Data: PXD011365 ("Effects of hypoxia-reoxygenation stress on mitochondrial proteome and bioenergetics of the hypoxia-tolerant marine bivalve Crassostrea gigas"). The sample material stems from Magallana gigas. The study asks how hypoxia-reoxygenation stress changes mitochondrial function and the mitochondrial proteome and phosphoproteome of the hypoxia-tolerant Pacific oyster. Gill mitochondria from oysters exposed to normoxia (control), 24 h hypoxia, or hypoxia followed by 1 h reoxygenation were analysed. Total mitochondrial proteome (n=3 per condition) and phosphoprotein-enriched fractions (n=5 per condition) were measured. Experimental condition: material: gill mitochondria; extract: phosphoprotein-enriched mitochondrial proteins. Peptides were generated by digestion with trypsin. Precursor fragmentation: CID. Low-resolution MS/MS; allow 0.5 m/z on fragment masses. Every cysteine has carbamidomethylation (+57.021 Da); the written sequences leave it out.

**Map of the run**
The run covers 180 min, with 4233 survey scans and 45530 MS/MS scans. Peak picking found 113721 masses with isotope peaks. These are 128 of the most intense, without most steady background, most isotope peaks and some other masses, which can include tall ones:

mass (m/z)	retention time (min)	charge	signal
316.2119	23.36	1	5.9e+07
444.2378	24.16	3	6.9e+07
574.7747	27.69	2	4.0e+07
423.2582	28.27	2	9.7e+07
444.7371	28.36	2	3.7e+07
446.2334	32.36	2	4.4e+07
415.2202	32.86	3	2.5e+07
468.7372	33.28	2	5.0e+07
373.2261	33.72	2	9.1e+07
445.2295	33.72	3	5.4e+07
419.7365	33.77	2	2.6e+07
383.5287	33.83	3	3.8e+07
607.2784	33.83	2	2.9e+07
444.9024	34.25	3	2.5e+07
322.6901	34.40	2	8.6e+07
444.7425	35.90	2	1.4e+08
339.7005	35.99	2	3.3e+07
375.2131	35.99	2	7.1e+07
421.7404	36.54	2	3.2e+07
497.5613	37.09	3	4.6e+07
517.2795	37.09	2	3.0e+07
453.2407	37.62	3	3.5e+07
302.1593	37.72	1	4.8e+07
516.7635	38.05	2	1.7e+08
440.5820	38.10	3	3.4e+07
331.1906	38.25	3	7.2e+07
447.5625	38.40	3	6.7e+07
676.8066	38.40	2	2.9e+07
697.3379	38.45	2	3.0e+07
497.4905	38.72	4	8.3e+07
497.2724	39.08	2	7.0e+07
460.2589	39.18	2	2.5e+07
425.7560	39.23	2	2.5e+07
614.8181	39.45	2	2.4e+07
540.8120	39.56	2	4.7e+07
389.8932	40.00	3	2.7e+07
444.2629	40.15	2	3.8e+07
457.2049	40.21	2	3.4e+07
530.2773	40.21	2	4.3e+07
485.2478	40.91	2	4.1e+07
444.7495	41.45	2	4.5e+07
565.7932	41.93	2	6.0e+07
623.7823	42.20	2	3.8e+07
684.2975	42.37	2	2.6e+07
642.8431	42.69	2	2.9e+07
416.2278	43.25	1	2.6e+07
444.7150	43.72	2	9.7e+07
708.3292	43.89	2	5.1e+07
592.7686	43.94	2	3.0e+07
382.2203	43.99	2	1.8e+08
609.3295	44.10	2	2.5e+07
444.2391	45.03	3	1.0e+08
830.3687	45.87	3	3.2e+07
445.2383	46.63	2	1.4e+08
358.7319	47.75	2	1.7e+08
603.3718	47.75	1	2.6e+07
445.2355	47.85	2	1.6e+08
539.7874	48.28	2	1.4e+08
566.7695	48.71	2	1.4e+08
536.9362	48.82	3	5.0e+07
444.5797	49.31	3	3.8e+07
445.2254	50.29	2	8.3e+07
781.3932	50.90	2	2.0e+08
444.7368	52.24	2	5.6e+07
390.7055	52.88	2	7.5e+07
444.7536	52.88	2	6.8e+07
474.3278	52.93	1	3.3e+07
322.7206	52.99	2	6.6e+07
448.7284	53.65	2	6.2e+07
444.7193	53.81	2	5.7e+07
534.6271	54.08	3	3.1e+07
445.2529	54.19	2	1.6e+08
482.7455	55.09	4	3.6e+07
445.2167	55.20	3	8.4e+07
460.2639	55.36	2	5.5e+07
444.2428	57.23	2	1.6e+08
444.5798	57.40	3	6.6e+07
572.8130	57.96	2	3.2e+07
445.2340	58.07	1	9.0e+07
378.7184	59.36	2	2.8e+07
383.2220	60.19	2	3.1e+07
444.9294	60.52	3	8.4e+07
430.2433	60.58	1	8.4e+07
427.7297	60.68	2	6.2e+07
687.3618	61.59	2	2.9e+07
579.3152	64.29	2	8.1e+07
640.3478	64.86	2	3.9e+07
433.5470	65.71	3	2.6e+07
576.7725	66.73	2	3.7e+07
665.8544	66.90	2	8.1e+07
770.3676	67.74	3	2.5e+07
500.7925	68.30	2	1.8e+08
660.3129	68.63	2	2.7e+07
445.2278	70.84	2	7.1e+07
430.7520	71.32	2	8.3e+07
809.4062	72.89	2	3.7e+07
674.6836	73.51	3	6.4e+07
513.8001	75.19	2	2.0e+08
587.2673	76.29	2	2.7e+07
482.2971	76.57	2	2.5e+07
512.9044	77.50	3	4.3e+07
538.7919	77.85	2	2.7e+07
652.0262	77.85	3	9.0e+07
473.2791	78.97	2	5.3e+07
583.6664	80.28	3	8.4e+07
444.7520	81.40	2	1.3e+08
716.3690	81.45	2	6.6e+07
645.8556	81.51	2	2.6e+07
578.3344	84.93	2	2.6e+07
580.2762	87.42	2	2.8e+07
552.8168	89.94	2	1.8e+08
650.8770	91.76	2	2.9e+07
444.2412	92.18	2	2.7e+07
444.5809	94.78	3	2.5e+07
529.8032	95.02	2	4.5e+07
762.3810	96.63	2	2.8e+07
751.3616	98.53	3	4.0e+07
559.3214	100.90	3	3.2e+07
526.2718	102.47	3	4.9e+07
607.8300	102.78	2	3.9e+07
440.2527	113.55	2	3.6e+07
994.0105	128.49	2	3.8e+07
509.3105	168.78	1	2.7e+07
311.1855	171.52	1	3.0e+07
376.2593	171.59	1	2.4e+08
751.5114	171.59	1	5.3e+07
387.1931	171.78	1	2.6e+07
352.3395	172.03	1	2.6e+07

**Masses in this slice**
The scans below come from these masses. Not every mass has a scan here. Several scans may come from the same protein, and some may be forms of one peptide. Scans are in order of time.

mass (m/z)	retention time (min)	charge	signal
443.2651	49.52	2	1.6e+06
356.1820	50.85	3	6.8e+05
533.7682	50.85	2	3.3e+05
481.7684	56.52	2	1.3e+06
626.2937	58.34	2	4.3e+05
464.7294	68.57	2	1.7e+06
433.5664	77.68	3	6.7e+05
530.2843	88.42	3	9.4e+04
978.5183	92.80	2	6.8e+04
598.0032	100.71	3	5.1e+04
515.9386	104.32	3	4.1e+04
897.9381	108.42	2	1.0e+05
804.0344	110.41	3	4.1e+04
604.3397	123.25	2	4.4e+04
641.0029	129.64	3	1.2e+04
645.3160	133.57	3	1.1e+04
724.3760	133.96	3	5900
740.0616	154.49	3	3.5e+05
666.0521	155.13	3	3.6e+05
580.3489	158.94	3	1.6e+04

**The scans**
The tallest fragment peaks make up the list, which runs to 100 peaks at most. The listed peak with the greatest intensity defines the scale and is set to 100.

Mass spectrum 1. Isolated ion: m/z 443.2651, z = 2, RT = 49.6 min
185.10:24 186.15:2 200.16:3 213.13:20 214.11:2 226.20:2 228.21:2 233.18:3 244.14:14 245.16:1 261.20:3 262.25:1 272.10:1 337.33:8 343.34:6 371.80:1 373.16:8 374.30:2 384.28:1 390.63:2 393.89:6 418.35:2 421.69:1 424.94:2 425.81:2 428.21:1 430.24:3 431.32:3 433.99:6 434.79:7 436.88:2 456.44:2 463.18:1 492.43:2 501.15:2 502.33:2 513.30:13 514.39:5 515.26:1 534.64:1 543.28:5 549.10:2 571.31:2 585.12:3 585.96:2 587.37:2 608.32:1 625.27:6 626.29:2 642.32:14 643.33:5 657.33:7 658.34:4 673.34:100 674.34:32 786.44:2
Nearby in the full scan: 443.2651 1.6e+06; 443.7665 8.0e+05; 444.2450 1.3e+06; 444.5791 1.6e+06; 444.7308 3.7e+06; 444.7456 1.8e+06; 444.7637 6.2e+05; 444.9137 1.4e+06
Candidate sequences:
1) VICGLVPK [99%]
From: Uncharacterized protein (A0A8W8KRI6, Magallana gigas)
Assignments:
- 185.10: a2
- 213.13: b2
- 244.14: y2
- 343.34: y3
- 373.16: b3
- 374.30: b3 M+1
- 430.24: b4
- 513.30: y5
- 514.39: y5 M+1
- 543.28: b5
- 642.32: b6
- 643.33: b6 M+1
- 673.34: y6
- 674.34: y6 M+1

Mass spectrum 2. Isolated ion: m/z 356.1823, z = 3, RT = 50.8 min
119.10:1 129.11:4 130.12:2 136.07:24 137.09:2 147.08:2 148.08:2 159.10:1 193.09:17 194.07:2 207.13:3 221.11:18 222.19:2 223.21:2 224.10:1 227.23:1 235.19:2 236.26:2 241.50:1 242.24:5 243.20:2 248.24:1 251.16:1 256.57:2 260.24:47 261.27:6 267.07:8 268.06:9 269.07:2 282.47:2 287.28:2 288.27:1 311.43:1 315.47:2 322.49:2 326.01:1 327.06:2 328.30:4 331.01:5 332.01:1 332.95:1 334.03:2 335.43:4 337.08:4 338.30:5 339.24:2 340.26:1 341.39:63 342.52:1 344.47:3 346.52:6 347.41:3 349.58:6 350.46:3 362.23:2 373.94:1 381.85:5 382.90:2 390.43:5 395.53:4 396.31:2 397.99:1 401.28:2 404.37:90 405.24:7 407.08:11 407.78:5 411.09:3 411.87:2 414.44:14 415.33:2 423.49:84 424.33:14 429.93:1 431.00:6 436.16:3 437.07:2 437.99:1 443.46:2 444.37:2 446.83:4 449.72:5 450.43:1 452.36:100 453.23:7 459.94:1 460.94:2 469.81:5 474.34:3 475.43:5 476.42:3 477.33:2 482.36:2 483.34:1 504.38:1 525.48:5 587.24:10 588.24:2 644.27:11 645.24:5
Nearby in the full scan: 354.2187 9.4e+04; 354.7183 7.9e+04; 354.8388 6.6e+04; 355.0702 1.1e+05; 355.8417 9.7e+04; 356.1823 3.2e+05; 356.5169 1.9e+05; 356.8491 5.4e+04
Candidate sequences:
1) YGWREDLK [99%]
From: Uncharacterized protein (A0A8W8KRI6, Magallana gigas)
Assignments:
- 136.07: Y immonium
- 147.08: y1
- 193.09: a2
- 221.11: b2
- 260.24: y2
- 404.37: b6++
- 407.08: b3
- 423.49: y6++
- 452.36: y7++

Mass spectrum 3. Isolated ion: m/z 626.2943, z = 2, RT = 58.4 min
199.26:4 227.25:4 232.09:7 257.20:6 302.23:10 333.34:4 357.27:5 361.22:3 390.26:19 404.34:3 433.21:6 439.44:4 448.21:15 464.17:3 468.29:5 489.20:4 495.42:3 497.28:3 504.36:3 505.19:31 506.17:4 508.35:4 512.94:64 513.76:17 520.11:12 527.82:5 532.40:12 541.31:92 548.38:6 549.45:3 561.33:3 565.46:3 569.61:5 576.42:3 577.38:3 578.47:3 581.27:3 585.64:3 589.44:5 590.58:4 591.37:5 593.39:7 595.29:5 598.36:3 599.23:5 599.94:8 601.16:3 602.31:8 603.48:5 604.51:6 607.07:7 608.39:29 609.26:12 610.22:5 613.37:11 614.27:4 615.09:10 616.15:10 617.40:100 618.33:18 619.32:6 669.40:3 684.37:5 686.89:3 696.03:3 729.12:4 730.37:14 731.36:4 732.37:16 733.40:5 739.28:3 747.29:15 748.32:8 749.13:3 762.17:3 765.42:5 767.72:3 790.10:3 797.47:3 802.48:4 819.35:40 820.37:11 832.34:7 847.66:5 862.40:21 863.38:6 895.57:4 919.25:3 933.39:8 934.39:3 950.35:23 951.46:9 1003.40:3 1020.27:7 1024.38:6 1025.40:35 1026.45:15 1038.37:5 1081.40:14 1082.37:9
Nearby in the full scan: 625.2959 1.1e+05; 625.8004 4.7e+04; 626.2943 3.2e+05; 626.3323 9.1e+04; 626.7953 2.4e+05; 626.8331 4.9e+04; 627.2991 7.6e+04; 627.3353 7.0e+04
Candidate sequences:
1) AVMMSNLDGTGR [99%]
From: G patch domain-containing protein 1 (A0A8W8JXI4, Magallana gigas)
Assignments:
- 232.09: y2
- 302.23: b3
- 390.26: y4
- 433.21: b4
- 505.19: y5
- 506.17: y5 M+1
- 520.11: b5
- 532.40: y10-H2O++
- 541.31: y10++
- 617.40: precursor-H2O++
- 730.37: b7-NH3
- 731.36: b7-NH3 M+1
- 732.37: y7
- 733.40: y7 M+1
- 747.29: b7
- 748.32: b7 M+1
- 819.35: y8
- 820.37: y8 M+1
- 862.40: b8
- 863.38: b8 M+1
- 933.39: y9-NH3
- 934.39: y9-NH3 M+1
- 950.35: y9
- 951.46: y9 M+1
- 1003.40: b10-NH3
- 1081.40: y10
- 1082.37: y10 M+1

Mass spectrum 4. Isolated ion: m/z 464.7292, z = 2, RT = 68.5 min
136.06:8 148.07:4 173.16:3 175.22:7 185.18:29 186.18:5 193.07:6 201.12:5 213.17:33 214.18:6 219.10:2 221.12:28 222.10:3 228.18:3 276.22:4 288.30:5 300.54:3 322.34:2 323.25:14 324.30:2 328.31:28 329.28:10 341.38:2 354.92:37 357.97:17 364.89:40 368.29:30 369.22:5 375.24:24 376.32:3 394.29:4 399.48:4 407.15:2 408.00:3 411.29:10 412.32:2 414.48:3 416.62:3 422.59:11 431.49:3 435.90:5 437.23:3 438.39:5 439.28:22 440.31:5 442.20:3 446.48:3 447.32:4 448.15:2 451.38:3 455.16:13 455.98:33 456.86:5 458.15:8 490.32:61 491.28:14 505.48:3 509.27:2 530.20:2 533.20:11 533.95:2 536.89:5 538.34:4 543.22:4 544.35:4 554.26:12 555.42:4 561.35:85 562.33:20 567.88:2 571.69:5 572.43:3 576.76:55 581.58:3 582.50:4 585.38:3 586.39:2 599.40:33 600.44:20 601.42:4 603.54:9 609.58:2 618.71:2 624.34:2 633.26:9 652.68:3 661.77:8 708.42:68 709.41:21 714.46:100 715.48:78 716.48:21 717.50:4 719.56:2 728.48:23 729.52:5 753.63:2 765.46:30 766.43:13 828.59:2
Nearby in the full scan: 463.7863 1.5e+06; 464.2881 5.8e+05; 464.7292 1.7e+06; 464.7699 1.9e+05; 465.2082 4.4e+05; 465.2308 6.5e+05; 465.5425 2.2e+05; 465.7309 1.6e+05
Candidate sequences:
1) YGFADSIR [99%]
From: Uncharacterized protein (A0A8W8KRI6, Magallana gigas)
Assignments:
- 175.22: y1
- 193.07: a2
- 221.12: b2
- 288.30: y2
- 354.92: y6++
- 368.29: b3
- 369.22: b3 M+1
- 375.24: y3
- 376.32: y3 M+1
- 411.29: a4
- 439.28: b4
- 440.31: b4 M+1
- 455.98: precursor-H2O++
- 490.32: y4
- 491.28: y4 M+1
- 544.35: y5-NH3
- 554.26: b5
- 555.42: b5 M+1
- 561.35: y5
- 562.33: y5 M+1
- 708.42: y6
- 709.41: y6 M+1
- 765.46: y7
- 766.43: y7 M+1

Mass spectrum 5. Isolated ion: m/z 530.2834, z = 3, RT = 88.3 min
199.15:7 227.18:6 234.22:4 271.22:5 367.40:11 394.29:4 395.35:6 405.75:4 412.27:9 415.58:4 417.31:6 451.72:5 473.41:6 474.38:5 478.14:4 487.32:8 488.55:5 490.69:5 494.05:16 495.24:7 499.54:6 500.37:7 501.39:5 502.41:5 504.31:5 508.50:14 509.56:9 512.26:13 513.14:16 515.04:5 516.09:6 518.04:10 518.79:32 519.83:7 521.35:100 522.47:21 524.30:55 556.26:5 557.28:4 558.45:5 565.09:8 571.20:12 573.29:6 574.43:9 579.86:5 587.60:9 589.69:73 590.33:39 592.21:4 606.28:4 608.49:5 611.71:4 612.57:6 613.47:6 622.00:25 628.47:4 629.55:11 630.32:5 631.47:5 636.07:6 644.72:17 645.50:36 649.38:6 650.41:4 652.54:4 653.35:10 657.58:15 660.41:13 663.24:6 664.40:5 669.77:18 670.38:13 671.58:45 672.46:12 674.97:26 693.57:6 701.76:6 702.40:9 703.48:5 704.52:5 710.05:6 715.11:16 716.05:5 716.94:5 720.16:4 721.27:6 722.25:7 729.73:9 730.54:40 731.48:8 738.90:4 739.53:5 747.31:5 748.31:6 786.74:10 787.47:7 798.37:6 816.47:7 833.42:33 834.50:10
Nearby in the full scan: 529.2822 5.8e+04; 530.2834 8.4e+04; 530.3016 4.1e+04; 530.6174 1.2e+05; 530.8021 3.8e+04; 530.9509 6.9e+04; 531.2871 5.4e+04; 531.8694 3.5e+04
Candidate sequences:
1) CSVNLANKLEELAK [98%]
From: Cytochrome P450 3A24 (A0A8W8KVE5, Magallana gigas)
Assignments:
- 508.50: y9++
- 524.30: precursor-H2O+++
- 574.43: b5
- 622.00: y11++
- 645.50: b6
- 671.58: y12++
- 702.40: y6
- 703.48: y6 M+1
- 715.11: y13++

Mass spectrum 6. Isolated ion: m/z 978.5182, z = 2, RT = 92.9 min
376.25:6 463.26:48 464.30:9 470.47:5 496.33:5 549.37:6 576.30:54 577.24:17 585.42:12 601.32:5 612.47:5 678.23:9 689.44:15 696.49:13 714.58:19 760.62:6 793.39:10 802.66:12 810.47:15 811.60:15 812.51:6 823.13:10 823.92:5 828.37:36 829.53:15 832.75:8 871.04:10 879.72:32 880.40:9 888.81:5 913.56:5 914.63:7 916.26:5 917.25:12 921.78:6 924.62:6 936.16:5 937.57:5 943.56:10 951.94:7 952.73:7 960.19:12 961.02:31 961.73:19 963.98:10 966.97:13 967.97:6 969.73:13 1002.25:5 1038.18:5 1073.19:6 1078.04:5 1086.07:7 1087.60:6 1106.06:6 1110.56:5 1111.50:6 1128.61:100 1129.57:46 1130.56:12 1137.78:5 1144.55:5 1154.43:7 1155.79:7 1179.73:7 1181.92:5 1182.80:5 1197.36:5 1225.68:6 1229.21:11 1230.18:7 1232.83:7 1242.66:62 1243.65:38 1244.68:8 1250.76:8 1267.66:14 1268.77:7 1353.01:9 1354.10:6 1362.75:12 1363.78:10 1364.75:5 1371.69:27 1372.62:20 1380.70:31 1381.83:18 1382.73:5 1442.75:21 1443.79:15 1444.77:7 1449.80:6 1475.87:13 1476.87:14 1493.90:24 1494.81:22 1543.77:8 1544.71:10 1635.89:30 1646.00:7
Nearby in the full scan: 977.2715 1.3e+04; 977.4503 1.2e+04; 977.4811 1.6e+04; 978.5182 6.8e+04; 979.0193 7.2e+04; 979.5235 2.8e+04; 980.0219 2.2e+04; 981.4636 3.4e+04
Candidate sequences:
1) VVLTTAENPNDLIISDNK [99%]
From: a variant or close relative of G patch domain-containing protein 1 (A0A8W8JXI4, Magallana gigas)
Assignments:
- 376.25: y3
- 463.26: y4
- 464.30: y4 M+1
- 496.33: b5-H2O
- 576.30: y5
- 577.24: y5 M+1
- 585.42: b6
- 689.44: y6
- 696.49: b7-H2O
- 802.66: y7
- 810.47: b8-H2O
- 823.13: y15++
- 828.37: b8
- 829.53: b8 M+1
- 879.72: y16++
- 969.73: precursor-H2O++
- 1110.56: y10-H2O
- 1111.50: y10-NH3
- 1128.61: y10
- 1129.57: y10 M+1
- 1225.68: y11-NH3
- 1242.66: y11
- 1243.65: y11 M+1
- 1267.66: b12
- 1268.77: b12 M+1
- 1362.75: b13-H2O
- 1371.69: y12
- 1372.62: y12 M+1
- 1380.70: b13
- 1381.83: b13 M+1
- 1442.75: y13
- 1443.79: y13 M+1
- 1475.87: b14-H2O
- 1476.87: b14-NH3
- 1493.90: b14
- 1494.81: b14 M+1
- 1543.77: y14

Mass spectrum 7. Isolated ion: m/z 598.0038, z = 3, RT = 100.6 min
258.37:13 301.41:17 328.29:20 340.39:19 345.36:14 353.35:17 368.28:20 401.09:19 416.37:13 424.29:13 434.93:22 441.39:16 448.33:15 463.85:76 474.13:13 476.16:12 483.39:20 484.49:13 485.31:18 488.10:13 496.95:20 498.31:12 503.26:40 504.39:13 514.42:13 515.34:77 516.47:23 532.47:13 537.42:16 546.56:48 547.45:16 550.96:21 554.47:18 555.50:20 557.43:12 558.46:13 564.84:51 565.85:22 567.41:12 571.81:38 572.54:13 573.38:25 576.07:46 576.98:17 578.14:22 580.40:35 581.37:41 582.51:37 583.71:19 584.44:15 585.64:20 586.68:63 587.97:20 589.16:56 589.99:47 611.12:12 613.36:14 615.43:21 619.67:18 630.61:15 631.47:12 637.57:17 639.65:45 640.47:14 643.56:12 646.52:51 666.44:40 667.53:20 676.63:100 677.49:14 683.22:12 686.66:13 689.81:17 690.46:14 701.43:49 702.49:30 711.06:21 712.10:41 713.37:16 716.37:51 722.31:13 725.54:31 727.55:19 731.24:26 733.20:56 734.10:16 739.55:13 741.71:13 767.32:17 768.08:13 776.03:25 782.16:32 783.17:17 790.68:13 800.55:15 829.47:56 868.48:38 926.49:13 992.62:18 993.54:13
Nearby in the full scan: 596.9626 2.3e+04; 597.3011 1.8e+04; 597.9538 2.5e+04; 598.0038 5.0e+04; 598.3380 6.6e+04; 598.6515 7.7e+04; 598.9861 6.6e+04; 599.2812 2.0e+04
Candidate sequences:
1) DLVINSPPGVVVSPGSVR [99%]
From: DnaJ-like protein subfamily A member 2 (A0A8W8KJ98, Magallana gigas)
Assignments:
- 328.29: b3
- 441.39: b4 or y9-H2O++
- 496.95: b10++
- 515.34: y5
- 516.47: y5 M+1
- 546.56: b11++
- 576.07: y12++
- 619.67: y13++
- 639.65: b13++
- 676.63: y14++
- 701.43: y7
- 716.37: b15++
- 733.20: y15++
- 800.55: y8
- 992.62: b10
- 993.54: b10 M+1

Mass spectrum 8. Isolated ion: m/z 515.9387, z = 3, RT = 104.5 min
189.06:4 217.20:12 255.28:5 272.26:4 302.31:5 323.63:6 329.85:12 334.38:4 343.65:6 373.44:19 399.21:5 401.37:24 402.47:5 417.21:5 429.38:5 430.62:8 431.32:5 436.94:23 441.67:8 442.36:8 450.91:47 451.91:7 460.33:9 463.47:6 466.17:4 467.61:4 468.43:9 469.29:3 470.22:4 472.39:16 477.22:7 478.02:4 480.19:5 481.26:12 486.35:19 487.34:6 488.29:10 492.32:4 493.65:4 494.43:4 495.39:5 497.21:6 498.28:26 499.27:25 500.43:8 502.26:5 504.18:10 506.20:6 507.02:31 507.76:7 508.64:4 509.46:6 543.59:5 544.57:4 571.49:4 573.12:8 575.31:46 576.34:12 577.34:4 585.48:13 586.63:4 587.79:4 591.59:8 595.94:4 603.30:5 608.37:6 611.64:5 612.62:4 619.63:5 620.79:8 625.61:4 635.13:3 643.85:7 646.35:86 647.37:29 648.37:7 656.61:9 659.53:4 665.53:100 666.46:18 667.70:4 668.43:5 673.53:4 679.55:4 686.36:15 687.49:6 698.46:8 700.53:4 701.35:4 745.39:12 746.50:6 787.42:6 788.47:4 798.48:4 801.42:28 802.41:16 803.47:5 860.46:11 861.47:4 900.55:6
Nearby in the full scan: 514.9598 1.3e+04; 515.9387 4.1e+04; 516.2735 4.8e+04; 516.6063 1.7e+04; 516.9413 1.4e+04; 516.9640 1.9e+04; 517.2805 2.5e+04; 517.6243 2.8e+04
Candidate sequences:
1) SEDKLLDVADEIAK [99%]
From: Estradiol 17-beta-dehydrogenase 12 (A0A8W8N477, Magallana gigas)
Assignments:
- 189.06: a2
- 217.20: b2
- 373.44: y7++
- 401.37: b7++
- 430.62: y8++
- 450.91: b8++
- 460.33: y4
- 486.35: b9++
- 575.31: y5
- 576.34: y5 M+1
- 646.35: y6
- 647.37: y6 M+1
- 665.53: y12++
- 686.36: b6
- 687.49: b6 M+1
- 745.39: y7
- 746.50: y7 M+1
- 801.42: b7
- 802.41: b7 M+1
- 860.46: y8
- 861.47: y8 M+1
- 900.55: b8

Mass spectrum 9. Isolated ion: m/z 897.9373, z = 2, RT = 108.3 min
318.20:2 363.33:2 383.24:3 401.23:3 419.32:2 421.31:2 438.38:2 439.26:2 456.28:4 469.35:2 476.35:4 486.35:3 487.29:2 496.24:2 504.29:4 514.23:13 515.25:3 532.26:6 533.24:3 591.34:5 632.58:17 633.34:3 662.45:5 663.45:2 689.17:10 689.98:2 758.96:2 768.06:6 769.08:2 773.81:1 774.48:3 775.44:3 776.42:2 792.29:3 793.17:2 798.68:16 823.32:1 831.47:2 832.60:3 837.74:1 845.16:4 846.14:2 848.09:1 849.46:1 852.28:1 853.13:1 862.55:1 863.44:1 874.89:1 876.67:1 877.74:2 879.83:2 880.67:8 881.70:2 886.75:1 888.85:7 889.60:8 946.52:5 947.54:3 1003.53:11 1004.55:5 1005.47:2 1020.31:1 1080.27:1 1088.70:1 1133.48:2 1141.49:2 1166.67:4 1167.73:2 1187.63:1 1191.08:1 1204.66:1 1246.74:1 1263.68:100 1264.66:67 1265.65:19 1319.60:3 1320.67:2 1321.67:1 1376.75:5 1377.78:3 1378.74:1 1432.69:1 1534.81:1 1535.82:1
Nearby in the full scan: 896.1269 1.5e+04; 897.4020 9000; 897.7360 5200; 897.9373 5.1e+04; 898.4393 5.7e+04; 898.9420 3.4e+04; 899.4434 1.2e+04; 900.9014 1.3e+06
Candidate sequences:
1) MEGTLPYGGNLADLTSR [99%]
From: G patch domain-containing protein 1 (A0A8W8JXI4, Magallana gigas)
Assignments:
- 363.33: y3
- 401.23: b4-H2O
- 476.35: y4
- 504.29: a5
- 514.23: b5-H2O
- 532.26: b5
- 533.24: b5 M+1
- 591.34: y5
- 632.58: y12++
- 662.45: y6
- 663.45: y6 M+1
- 689.17: y13++
- 758.96: y15-H2O++
- 768.06: y15++
- 774.48: b7-H2O
- 792.29: b7
- 793.17: b7 M+1
- 832.60: y16++
- 946.52: y9
- 947.54: y9 M+1
- 1003.53: y10
- 1004.55: y10 M+1
- 1166.67: y11
- 1167.73: y11 M+1
- 1263.68: y12
- 1264.66: y12 M+1
- 1319.60: b13
- 1320.67: b13 M+1
- 1376.75: y13
- 1377.78: y13 M+1

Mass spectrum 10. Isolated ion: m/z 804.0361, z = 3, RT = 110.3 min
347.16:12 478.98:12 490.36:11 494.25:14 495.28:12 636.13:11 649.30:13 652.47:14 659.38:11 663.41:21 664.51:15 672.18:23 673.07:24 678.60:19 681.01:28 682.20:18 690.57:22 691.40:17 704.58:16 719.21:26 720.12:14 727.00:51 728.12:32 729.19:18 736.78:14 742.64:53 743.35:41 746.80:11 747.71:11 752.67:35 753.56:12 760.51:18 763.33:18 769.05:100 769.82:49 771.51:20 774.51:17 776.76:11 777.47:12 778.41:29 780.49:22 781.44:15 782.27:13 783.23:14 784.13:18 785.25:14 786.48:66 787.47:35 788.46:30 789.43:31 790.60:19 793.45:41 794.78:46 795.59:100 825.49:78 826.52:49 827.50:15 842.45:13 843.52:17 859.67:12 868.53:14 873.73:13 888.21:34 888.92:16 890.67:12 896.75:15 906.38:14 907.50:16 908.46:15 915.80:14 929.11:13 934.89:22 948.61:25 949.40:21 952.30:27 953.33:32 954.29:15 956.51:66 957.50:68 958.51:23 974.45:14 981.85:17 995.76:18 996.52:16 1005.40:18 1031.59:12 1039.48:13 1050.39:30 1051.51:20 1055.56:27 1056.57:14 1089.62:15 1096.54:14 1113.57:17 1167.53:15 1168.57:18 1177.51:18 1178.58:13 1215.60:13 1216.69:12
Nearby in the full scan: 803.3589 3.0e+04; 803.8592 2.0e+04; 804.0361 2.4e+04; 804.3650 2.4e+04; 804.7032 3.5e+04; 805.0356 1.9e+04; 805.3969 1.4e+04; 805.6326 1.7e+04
Candidate sequences:
1) EYQSQGITCQCVMPYFVATK [99%]
From: Estradiol 17-beta-dehydrogenase 12 (A0A8W8N477, Magallana gigas)
Assignments:
- 636.13: b5
- 752.67: y12++
- 793.45: b13++
- 825.49: y7
- 826.52: y7 M+1
- 859.67: y14++
- 888.21: y15++
- 907.50: b8
- 952.30: y16++
- 956.51: y8
- 995.76: y17++
- 1055.56: y9
- 1056.57: y9 M+1
- 1215.60: y10
- 1216.69: y10 M+1

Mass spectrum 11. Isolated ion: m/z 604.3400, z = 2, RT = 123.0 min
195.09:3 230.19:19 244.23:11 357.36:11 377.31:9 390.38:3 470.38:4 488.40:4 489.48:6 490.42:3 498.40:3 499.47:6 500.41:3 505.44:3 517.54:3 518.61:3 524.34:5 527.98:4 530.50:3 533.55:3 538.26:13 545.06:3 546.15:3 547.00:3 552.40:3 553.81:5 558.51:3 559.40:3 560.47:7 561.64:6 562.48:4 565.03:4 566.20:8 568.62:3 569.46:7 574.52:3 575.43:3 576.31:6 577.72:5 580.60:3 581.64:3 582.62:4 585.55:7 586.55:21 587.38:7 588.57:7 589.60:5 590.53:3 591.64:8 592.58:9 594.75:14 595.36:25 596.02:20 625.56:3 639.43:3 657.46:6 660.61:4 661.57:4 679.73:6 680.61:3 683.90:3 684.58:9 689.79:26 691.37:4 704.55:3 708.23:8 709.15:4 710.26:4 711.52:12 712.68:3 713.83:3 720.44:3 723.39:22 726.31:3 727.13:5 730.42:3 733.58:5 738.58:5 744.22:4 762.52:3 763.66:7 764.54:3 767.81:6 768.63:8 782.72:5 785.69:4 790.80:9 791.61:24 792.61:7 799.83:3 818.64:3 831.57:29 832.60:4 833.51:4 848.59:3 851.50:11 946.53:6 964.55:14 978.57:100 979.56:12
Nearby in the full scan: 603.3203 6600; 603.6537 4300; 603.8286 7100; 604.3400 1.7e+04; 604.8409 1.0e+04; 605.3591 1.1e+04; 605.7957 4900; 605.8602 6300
Candidate sequences:
1) TQFFDVILPK [99%]
From: Uncharacterized protein (CGI_10007930, K1PLK1, Magallana gigas)
Assignments:
- 230.19: b2
- 244.23: y2
- 357.36: y3
- 377.31: b3
- 470.38: y4
- 524.34: b4
- 552.40: y5-NH3
- 569.46: y5
- 595.36: precursor-H2O++
- 639.43: b5
- 684.58: y6
- 720.44: b6-H2O
- 831.57: y7
- 832.60: y7 M+1
- 833.51: b7-H2O
- 851.50: b7
- 946.53: b8-H2O
- 964.55: b8
- 978.57: y8
- 979.56: y8 M+1

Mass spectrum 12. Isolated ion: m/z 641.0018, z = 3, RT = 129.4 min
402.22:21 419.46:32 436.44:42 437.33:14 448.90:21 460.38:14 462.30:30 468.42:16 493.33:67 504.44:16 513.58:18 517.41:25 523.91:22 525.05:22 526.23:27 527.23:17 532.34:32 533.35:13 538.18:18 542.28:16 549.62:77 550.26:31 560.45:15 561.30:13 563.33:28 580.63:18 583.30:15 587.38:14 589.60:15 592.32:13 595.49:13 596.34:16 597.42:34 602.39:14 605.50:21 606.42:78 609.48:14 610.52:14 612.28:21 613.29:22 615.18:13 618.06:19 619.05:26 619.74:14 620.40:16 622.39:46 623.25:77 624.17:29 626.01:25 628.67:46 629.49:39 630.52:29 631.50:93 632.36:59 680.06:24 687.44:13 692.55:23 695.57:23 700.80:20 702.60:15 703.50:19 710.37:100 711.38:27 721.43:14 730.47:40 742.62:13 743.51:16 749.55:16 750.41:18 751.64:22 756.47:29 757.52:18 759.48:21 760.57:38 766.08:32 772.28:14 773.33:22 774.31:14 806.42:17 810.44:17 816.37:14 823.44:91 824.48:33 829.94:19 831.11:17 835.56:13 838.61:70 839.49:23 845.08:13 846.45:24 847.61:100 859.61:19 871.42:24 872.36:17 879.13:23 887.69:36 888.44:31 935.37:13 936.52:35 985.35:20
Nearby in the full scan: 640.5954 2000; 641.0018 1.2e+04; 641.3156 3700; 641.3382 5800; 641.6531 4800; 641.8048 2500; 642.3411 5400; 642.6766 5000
Candidate sequences:
1) ICQPPNQFLLFTDISK [99%]
From: a variant or close relative of G patch domain-containing protein 1 (A0A8W8JXI4, Magallana gigas)
Assignments:
- 402.22: b3
- 462.30: y4
- 493.33: b8++
- 542.28: y9++
- 550.26: b9++
- 563.33: y5
- 596.34: b5
- 606.42: b10++ or y10++
- 680.06: b11++
- 710.37: y6 or b6
- 730.47: b12++
- 760.57: y13++
- 823.44: y7
- 888.44: b15++
- 936.52: y8

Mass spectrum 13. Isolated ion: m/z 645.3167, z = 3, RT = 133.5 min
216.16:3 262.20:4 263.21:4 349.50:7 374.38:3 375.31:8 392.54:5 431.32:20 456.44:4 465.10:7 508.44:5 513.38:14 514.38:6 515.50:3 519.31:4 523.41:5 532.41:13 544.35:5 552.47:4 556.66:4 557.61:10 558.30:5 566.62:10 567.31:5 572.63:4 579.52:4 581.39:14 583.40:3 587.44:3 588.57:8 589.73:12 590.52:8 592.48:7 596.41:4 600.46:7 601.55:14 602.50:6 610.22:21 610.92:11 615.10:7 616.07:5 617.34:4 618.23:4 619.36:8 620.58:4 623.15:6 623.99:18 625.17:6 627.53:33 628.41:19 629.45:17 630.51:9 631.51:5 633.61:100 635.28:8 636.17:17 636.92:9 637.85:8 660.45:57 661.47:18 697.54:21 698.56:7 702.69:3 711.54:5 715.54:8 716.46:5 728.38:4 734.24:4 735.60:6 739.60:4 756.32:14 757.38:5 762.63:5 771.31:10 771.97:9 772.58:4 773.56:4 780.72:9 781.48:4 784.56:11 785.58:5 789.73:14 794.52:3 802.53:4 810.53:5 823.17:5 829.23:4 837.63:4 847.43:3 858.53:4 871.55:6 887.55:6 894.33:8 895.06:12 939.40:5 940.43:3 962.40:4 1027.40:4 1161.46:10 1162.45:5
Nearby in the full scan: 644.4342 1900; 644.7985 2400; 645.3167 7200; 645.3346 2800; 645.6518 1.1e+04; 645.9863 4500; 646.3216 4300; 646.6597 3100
Candidate sequences:
1) YDDAYQYQNIFGPLVK [99%]
From: Regulator of nonsense transcripts 1 (A0A8W8I5Q4, Magallana gigas)
Assignments:
- 456.44: y4
- 465.10: b4
- 508.44: y9++
- 513.38: y5
- 581.39: b9++
- 589.73: y10++
- 610.22: b5-H2O
- 660.45: y6
- 661.47: y6 M+1
- 756.32: b6
- 757.38: b6 M+1
- 771.31: y13++
- 773.56: y7
- 887.55: y8
- 894.33: b15++
- 1161.46: b9
- 1162.45: b9 M+1

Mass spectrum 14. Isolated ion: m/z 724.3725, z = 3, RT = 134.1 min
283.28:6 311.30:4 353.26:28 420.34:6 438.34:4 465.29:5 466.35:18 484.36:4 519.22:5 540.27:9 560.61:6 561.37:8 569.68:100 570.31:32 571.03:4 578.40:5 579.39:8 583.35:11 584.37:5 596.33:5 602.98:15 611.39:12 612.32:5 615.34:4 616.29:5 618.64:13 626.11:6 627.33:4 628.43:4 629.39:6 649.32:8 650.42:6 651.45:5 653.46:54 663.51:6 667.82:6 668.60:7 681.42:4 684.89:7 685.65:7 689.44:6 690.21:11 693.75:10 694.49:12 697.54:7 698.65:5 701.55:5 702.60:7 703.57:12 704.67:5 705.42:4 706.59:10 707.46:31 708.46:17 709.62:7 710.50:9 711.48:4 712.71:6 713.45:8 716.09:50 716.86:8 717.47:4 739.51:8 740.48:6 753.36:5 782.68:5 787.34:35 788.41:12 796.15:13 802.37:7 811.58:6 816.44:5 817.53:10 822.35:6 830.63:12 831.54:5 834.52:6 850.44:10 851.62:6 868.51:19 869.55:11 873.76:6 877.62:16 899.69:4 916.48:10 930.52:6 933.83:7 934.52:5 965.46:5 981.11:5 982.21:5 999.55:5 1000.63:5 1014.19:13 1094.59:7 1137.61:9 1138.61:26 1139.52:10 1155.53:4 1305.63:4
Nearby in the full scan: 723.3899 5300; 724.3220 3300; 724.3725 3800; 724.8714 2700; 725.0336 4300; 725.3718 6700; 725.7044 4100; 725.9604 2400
Candidate sequences: unknown

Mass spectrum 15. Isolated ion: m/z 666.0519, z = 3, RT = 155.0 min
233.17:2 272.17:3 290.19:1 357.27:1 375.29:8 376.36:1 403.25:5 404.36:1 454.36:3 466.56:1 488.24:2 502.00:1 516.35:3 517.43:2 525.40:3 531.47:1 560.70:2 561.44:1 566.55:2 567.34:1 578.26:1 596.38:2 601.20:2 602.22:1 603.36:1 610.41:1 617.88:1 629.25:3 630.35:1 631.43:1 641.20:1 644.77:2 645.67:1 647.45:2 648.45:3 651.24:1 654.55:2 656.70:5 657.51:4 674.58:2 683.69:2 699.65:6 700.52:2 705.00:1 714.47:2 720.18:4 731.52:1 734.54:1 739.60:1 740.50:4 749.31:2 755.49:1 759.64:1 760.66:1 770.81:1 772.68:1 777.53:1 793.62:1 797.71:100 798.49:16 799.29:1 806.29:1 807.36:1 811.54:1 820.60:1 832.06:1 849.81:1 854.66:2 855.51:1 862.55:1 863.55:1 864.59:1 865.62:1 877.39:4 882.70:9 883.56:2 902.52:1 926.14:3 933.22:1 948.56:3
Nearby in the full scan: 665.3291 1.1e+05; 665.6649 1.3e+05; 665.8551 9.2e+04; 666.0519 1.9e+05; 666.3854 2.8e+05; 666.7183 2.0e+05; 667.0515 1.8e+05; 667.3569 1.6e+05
Candidate sequences:
1) MTGIPVPEGVLPLLGHLPR [99%]
From: Cytochrome P450 3A24 (A0A8W8KVE5, Magallana gigas)
Assignments:
- 375.29: a4
- 403.25: b4
- 404.36: b4 M+1
- 699.65: y13++
- 797.71: y15++
- 882.70: y17++

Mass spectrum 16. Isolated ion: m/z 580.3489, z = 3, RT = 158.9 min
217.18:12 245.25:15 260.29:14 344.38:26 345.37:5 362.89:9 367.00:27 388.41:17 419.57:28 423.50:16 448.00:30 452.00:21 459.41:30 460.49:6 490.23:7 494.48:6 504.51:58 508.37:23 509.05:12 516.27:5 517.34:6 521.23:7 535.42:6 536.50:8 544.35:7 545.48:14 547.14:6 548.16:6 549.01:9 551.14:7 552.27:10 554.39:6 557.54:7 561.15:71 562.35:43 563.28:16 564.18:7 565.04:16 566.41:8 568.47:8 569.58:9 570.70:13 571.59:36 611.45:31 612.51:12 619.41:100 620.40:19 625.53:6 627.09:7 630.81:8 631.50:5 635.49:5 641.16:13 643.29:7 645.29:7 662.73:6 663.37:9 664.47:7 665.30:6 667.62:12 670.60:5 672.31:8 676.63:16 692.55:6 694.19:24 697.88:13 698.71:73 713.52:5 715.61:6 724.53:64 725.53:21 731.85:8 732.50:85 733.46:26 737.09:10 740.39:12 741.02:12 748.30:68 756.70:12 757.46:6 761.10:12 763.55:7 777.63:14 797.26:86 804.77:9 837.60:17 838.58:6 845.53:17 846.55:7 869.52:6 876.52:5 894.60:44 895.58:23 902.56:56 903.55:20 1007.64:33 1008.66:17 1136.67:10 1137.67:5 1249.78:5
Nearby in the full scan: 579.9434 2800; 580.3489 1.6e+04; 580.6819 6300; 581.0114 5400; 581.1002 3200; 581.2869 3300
Candidate sequences:
1) MLVPGIILGIICAQIK [99%]
From: Uncharacterized protein (A0A8W8KRI6, Magallana gigas)
Assignments:
- 217.18: a2
- 245.25: b2
- 260.29: y2
- 344.38: b3
- 367.00: y6++
- 388.41: y3
- 419.57: b8++
- 423.50: y7++
- 448.00: b9++
- 452.00: y8++
- 459.41: y4
- 460.49: y4 M+1
- 504.51: b10++
- 508.37: y9++
- 561.15: b11++
- 565.04: y10++
- 611.45: b6
- 612.51: b6 M+1
- 619.41: y5
- 620.40: y5 M+1
- 641.16: b12++
- 667.62: b13-H2O++
- 676.63: b13++
- 698.71: y13++
- 724.53: b7
- 725.53: b7 M+1
- 732.50: y6
- 733.46: y6 M+1
- 740.39: b14++
- 748.30: y14++
- 797.26: b15++
- 804.77: y15++
- 837.60: b8
- 838.58: b8 M+1
- 845.53: y7
- 846.55: y7 M+1
- 894.60: b9
- 895.58: b9 M+1
- 902.56: y8
- 903.55: y8 M+1
- 1007.64: b10
- 1008.66: b10 M+1

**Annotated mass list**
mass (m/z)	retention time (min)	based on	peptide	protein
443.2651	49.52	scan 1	VICGLVPK	Uncharacterized protein (A0A8W8KRI6)
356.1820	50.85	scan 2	YGWREDLK	Uncharacterized protein (A0A8W8KRI6)
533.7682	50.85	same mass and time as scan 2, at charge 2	YGWREDLK	Uncharacterized protein (A0A8W8KRI6)
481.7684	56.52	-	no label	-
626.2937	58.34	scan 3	AVMMSNLDGTGR	G patch domain-containing protein 1 (A0A8W8JXI4)
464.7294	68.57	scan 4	YGFADSIR	Uncharacterized protein (A0A8W8KRI6)
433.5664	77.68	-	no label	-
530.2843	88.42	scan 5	CSVNLANKLEELAK	Cytochrome P450 3A24 (A0A8W8KVE5)
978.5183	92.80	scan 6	VVLTTAENPNDLIISDNK	a variant or close relative of G patch domain-containing protein 1 (A0A8W8JXI4)
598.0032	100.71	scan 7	DLVINSPPGVVVSPGSVR	DnaJ-like protein subfamily A member 2 (A0A8W8KJ98)
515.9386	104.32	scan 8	SEDKLLDVADEIAK	Estradiol 17-beta-dehydrogenase 12 (A0A8W8N477)
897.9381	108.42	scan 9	MEGTLPYGGNLADLTSR	G patch domain-containing protein 1 (A0A8W8JXI4)
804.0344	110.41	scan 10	EYQSQGITCQCVMPYFVATK	Estradiol 17-beta-dehydrogenase 12 (A0A8W8N477)
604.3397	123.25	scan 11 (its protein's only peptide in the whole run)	TQFFDVILPK	Uncharacterized protein (K1PLK1) (rests on one peptide)
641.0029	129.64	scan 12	ICQPPNQFLLFTDISK	a variant or close relative of G patch domain-containing protein 1 (A0A8W8JXI4)
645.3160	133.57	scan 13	YDDAYQYQNIFGPLVK	Regulator of nonsense transcripts 1 (A0A8W8I5Q4)
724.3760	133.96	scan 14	no label	-
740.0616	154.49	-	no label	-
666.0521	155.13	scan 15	MTGIPVPEGVLPLLGHLPR	Cytochrome P450 3A24 (A0A8W8KVE5)
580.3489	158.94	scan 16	MLVPGIILGIICAQIK	Uncharacterized protein (A0A8W8KRI6)

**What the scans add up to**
- Scans 1, 2, 4 and 16: 4 peptides of Uncharacterized protein (A0A8W8KRI6, Magallana gigas). These scans cover residues 30-37, 48-63 and 130-145 of its 170 residues.
- Scans 3, 6, 9 and 12: 4 peptides of G patch domain-containing protein 1 (A0A8W8JXI4, Magallana gigas) or of its close relatives.
- Scans 5 and 15: 2 peptides of Cytochrome P450 3A24 (A0A8W8KVE5, Magallana gigas). These scans cover residues 40-58 and 162-175 of its 516 residues.
- Scans 8 and 10: 2 peptides of Estradiol 17-beta-dehydrogenase 12 (A0A8W8N477, Magallana gigas). These scans cover residues 89-102 and 226-245 of its 324 residues.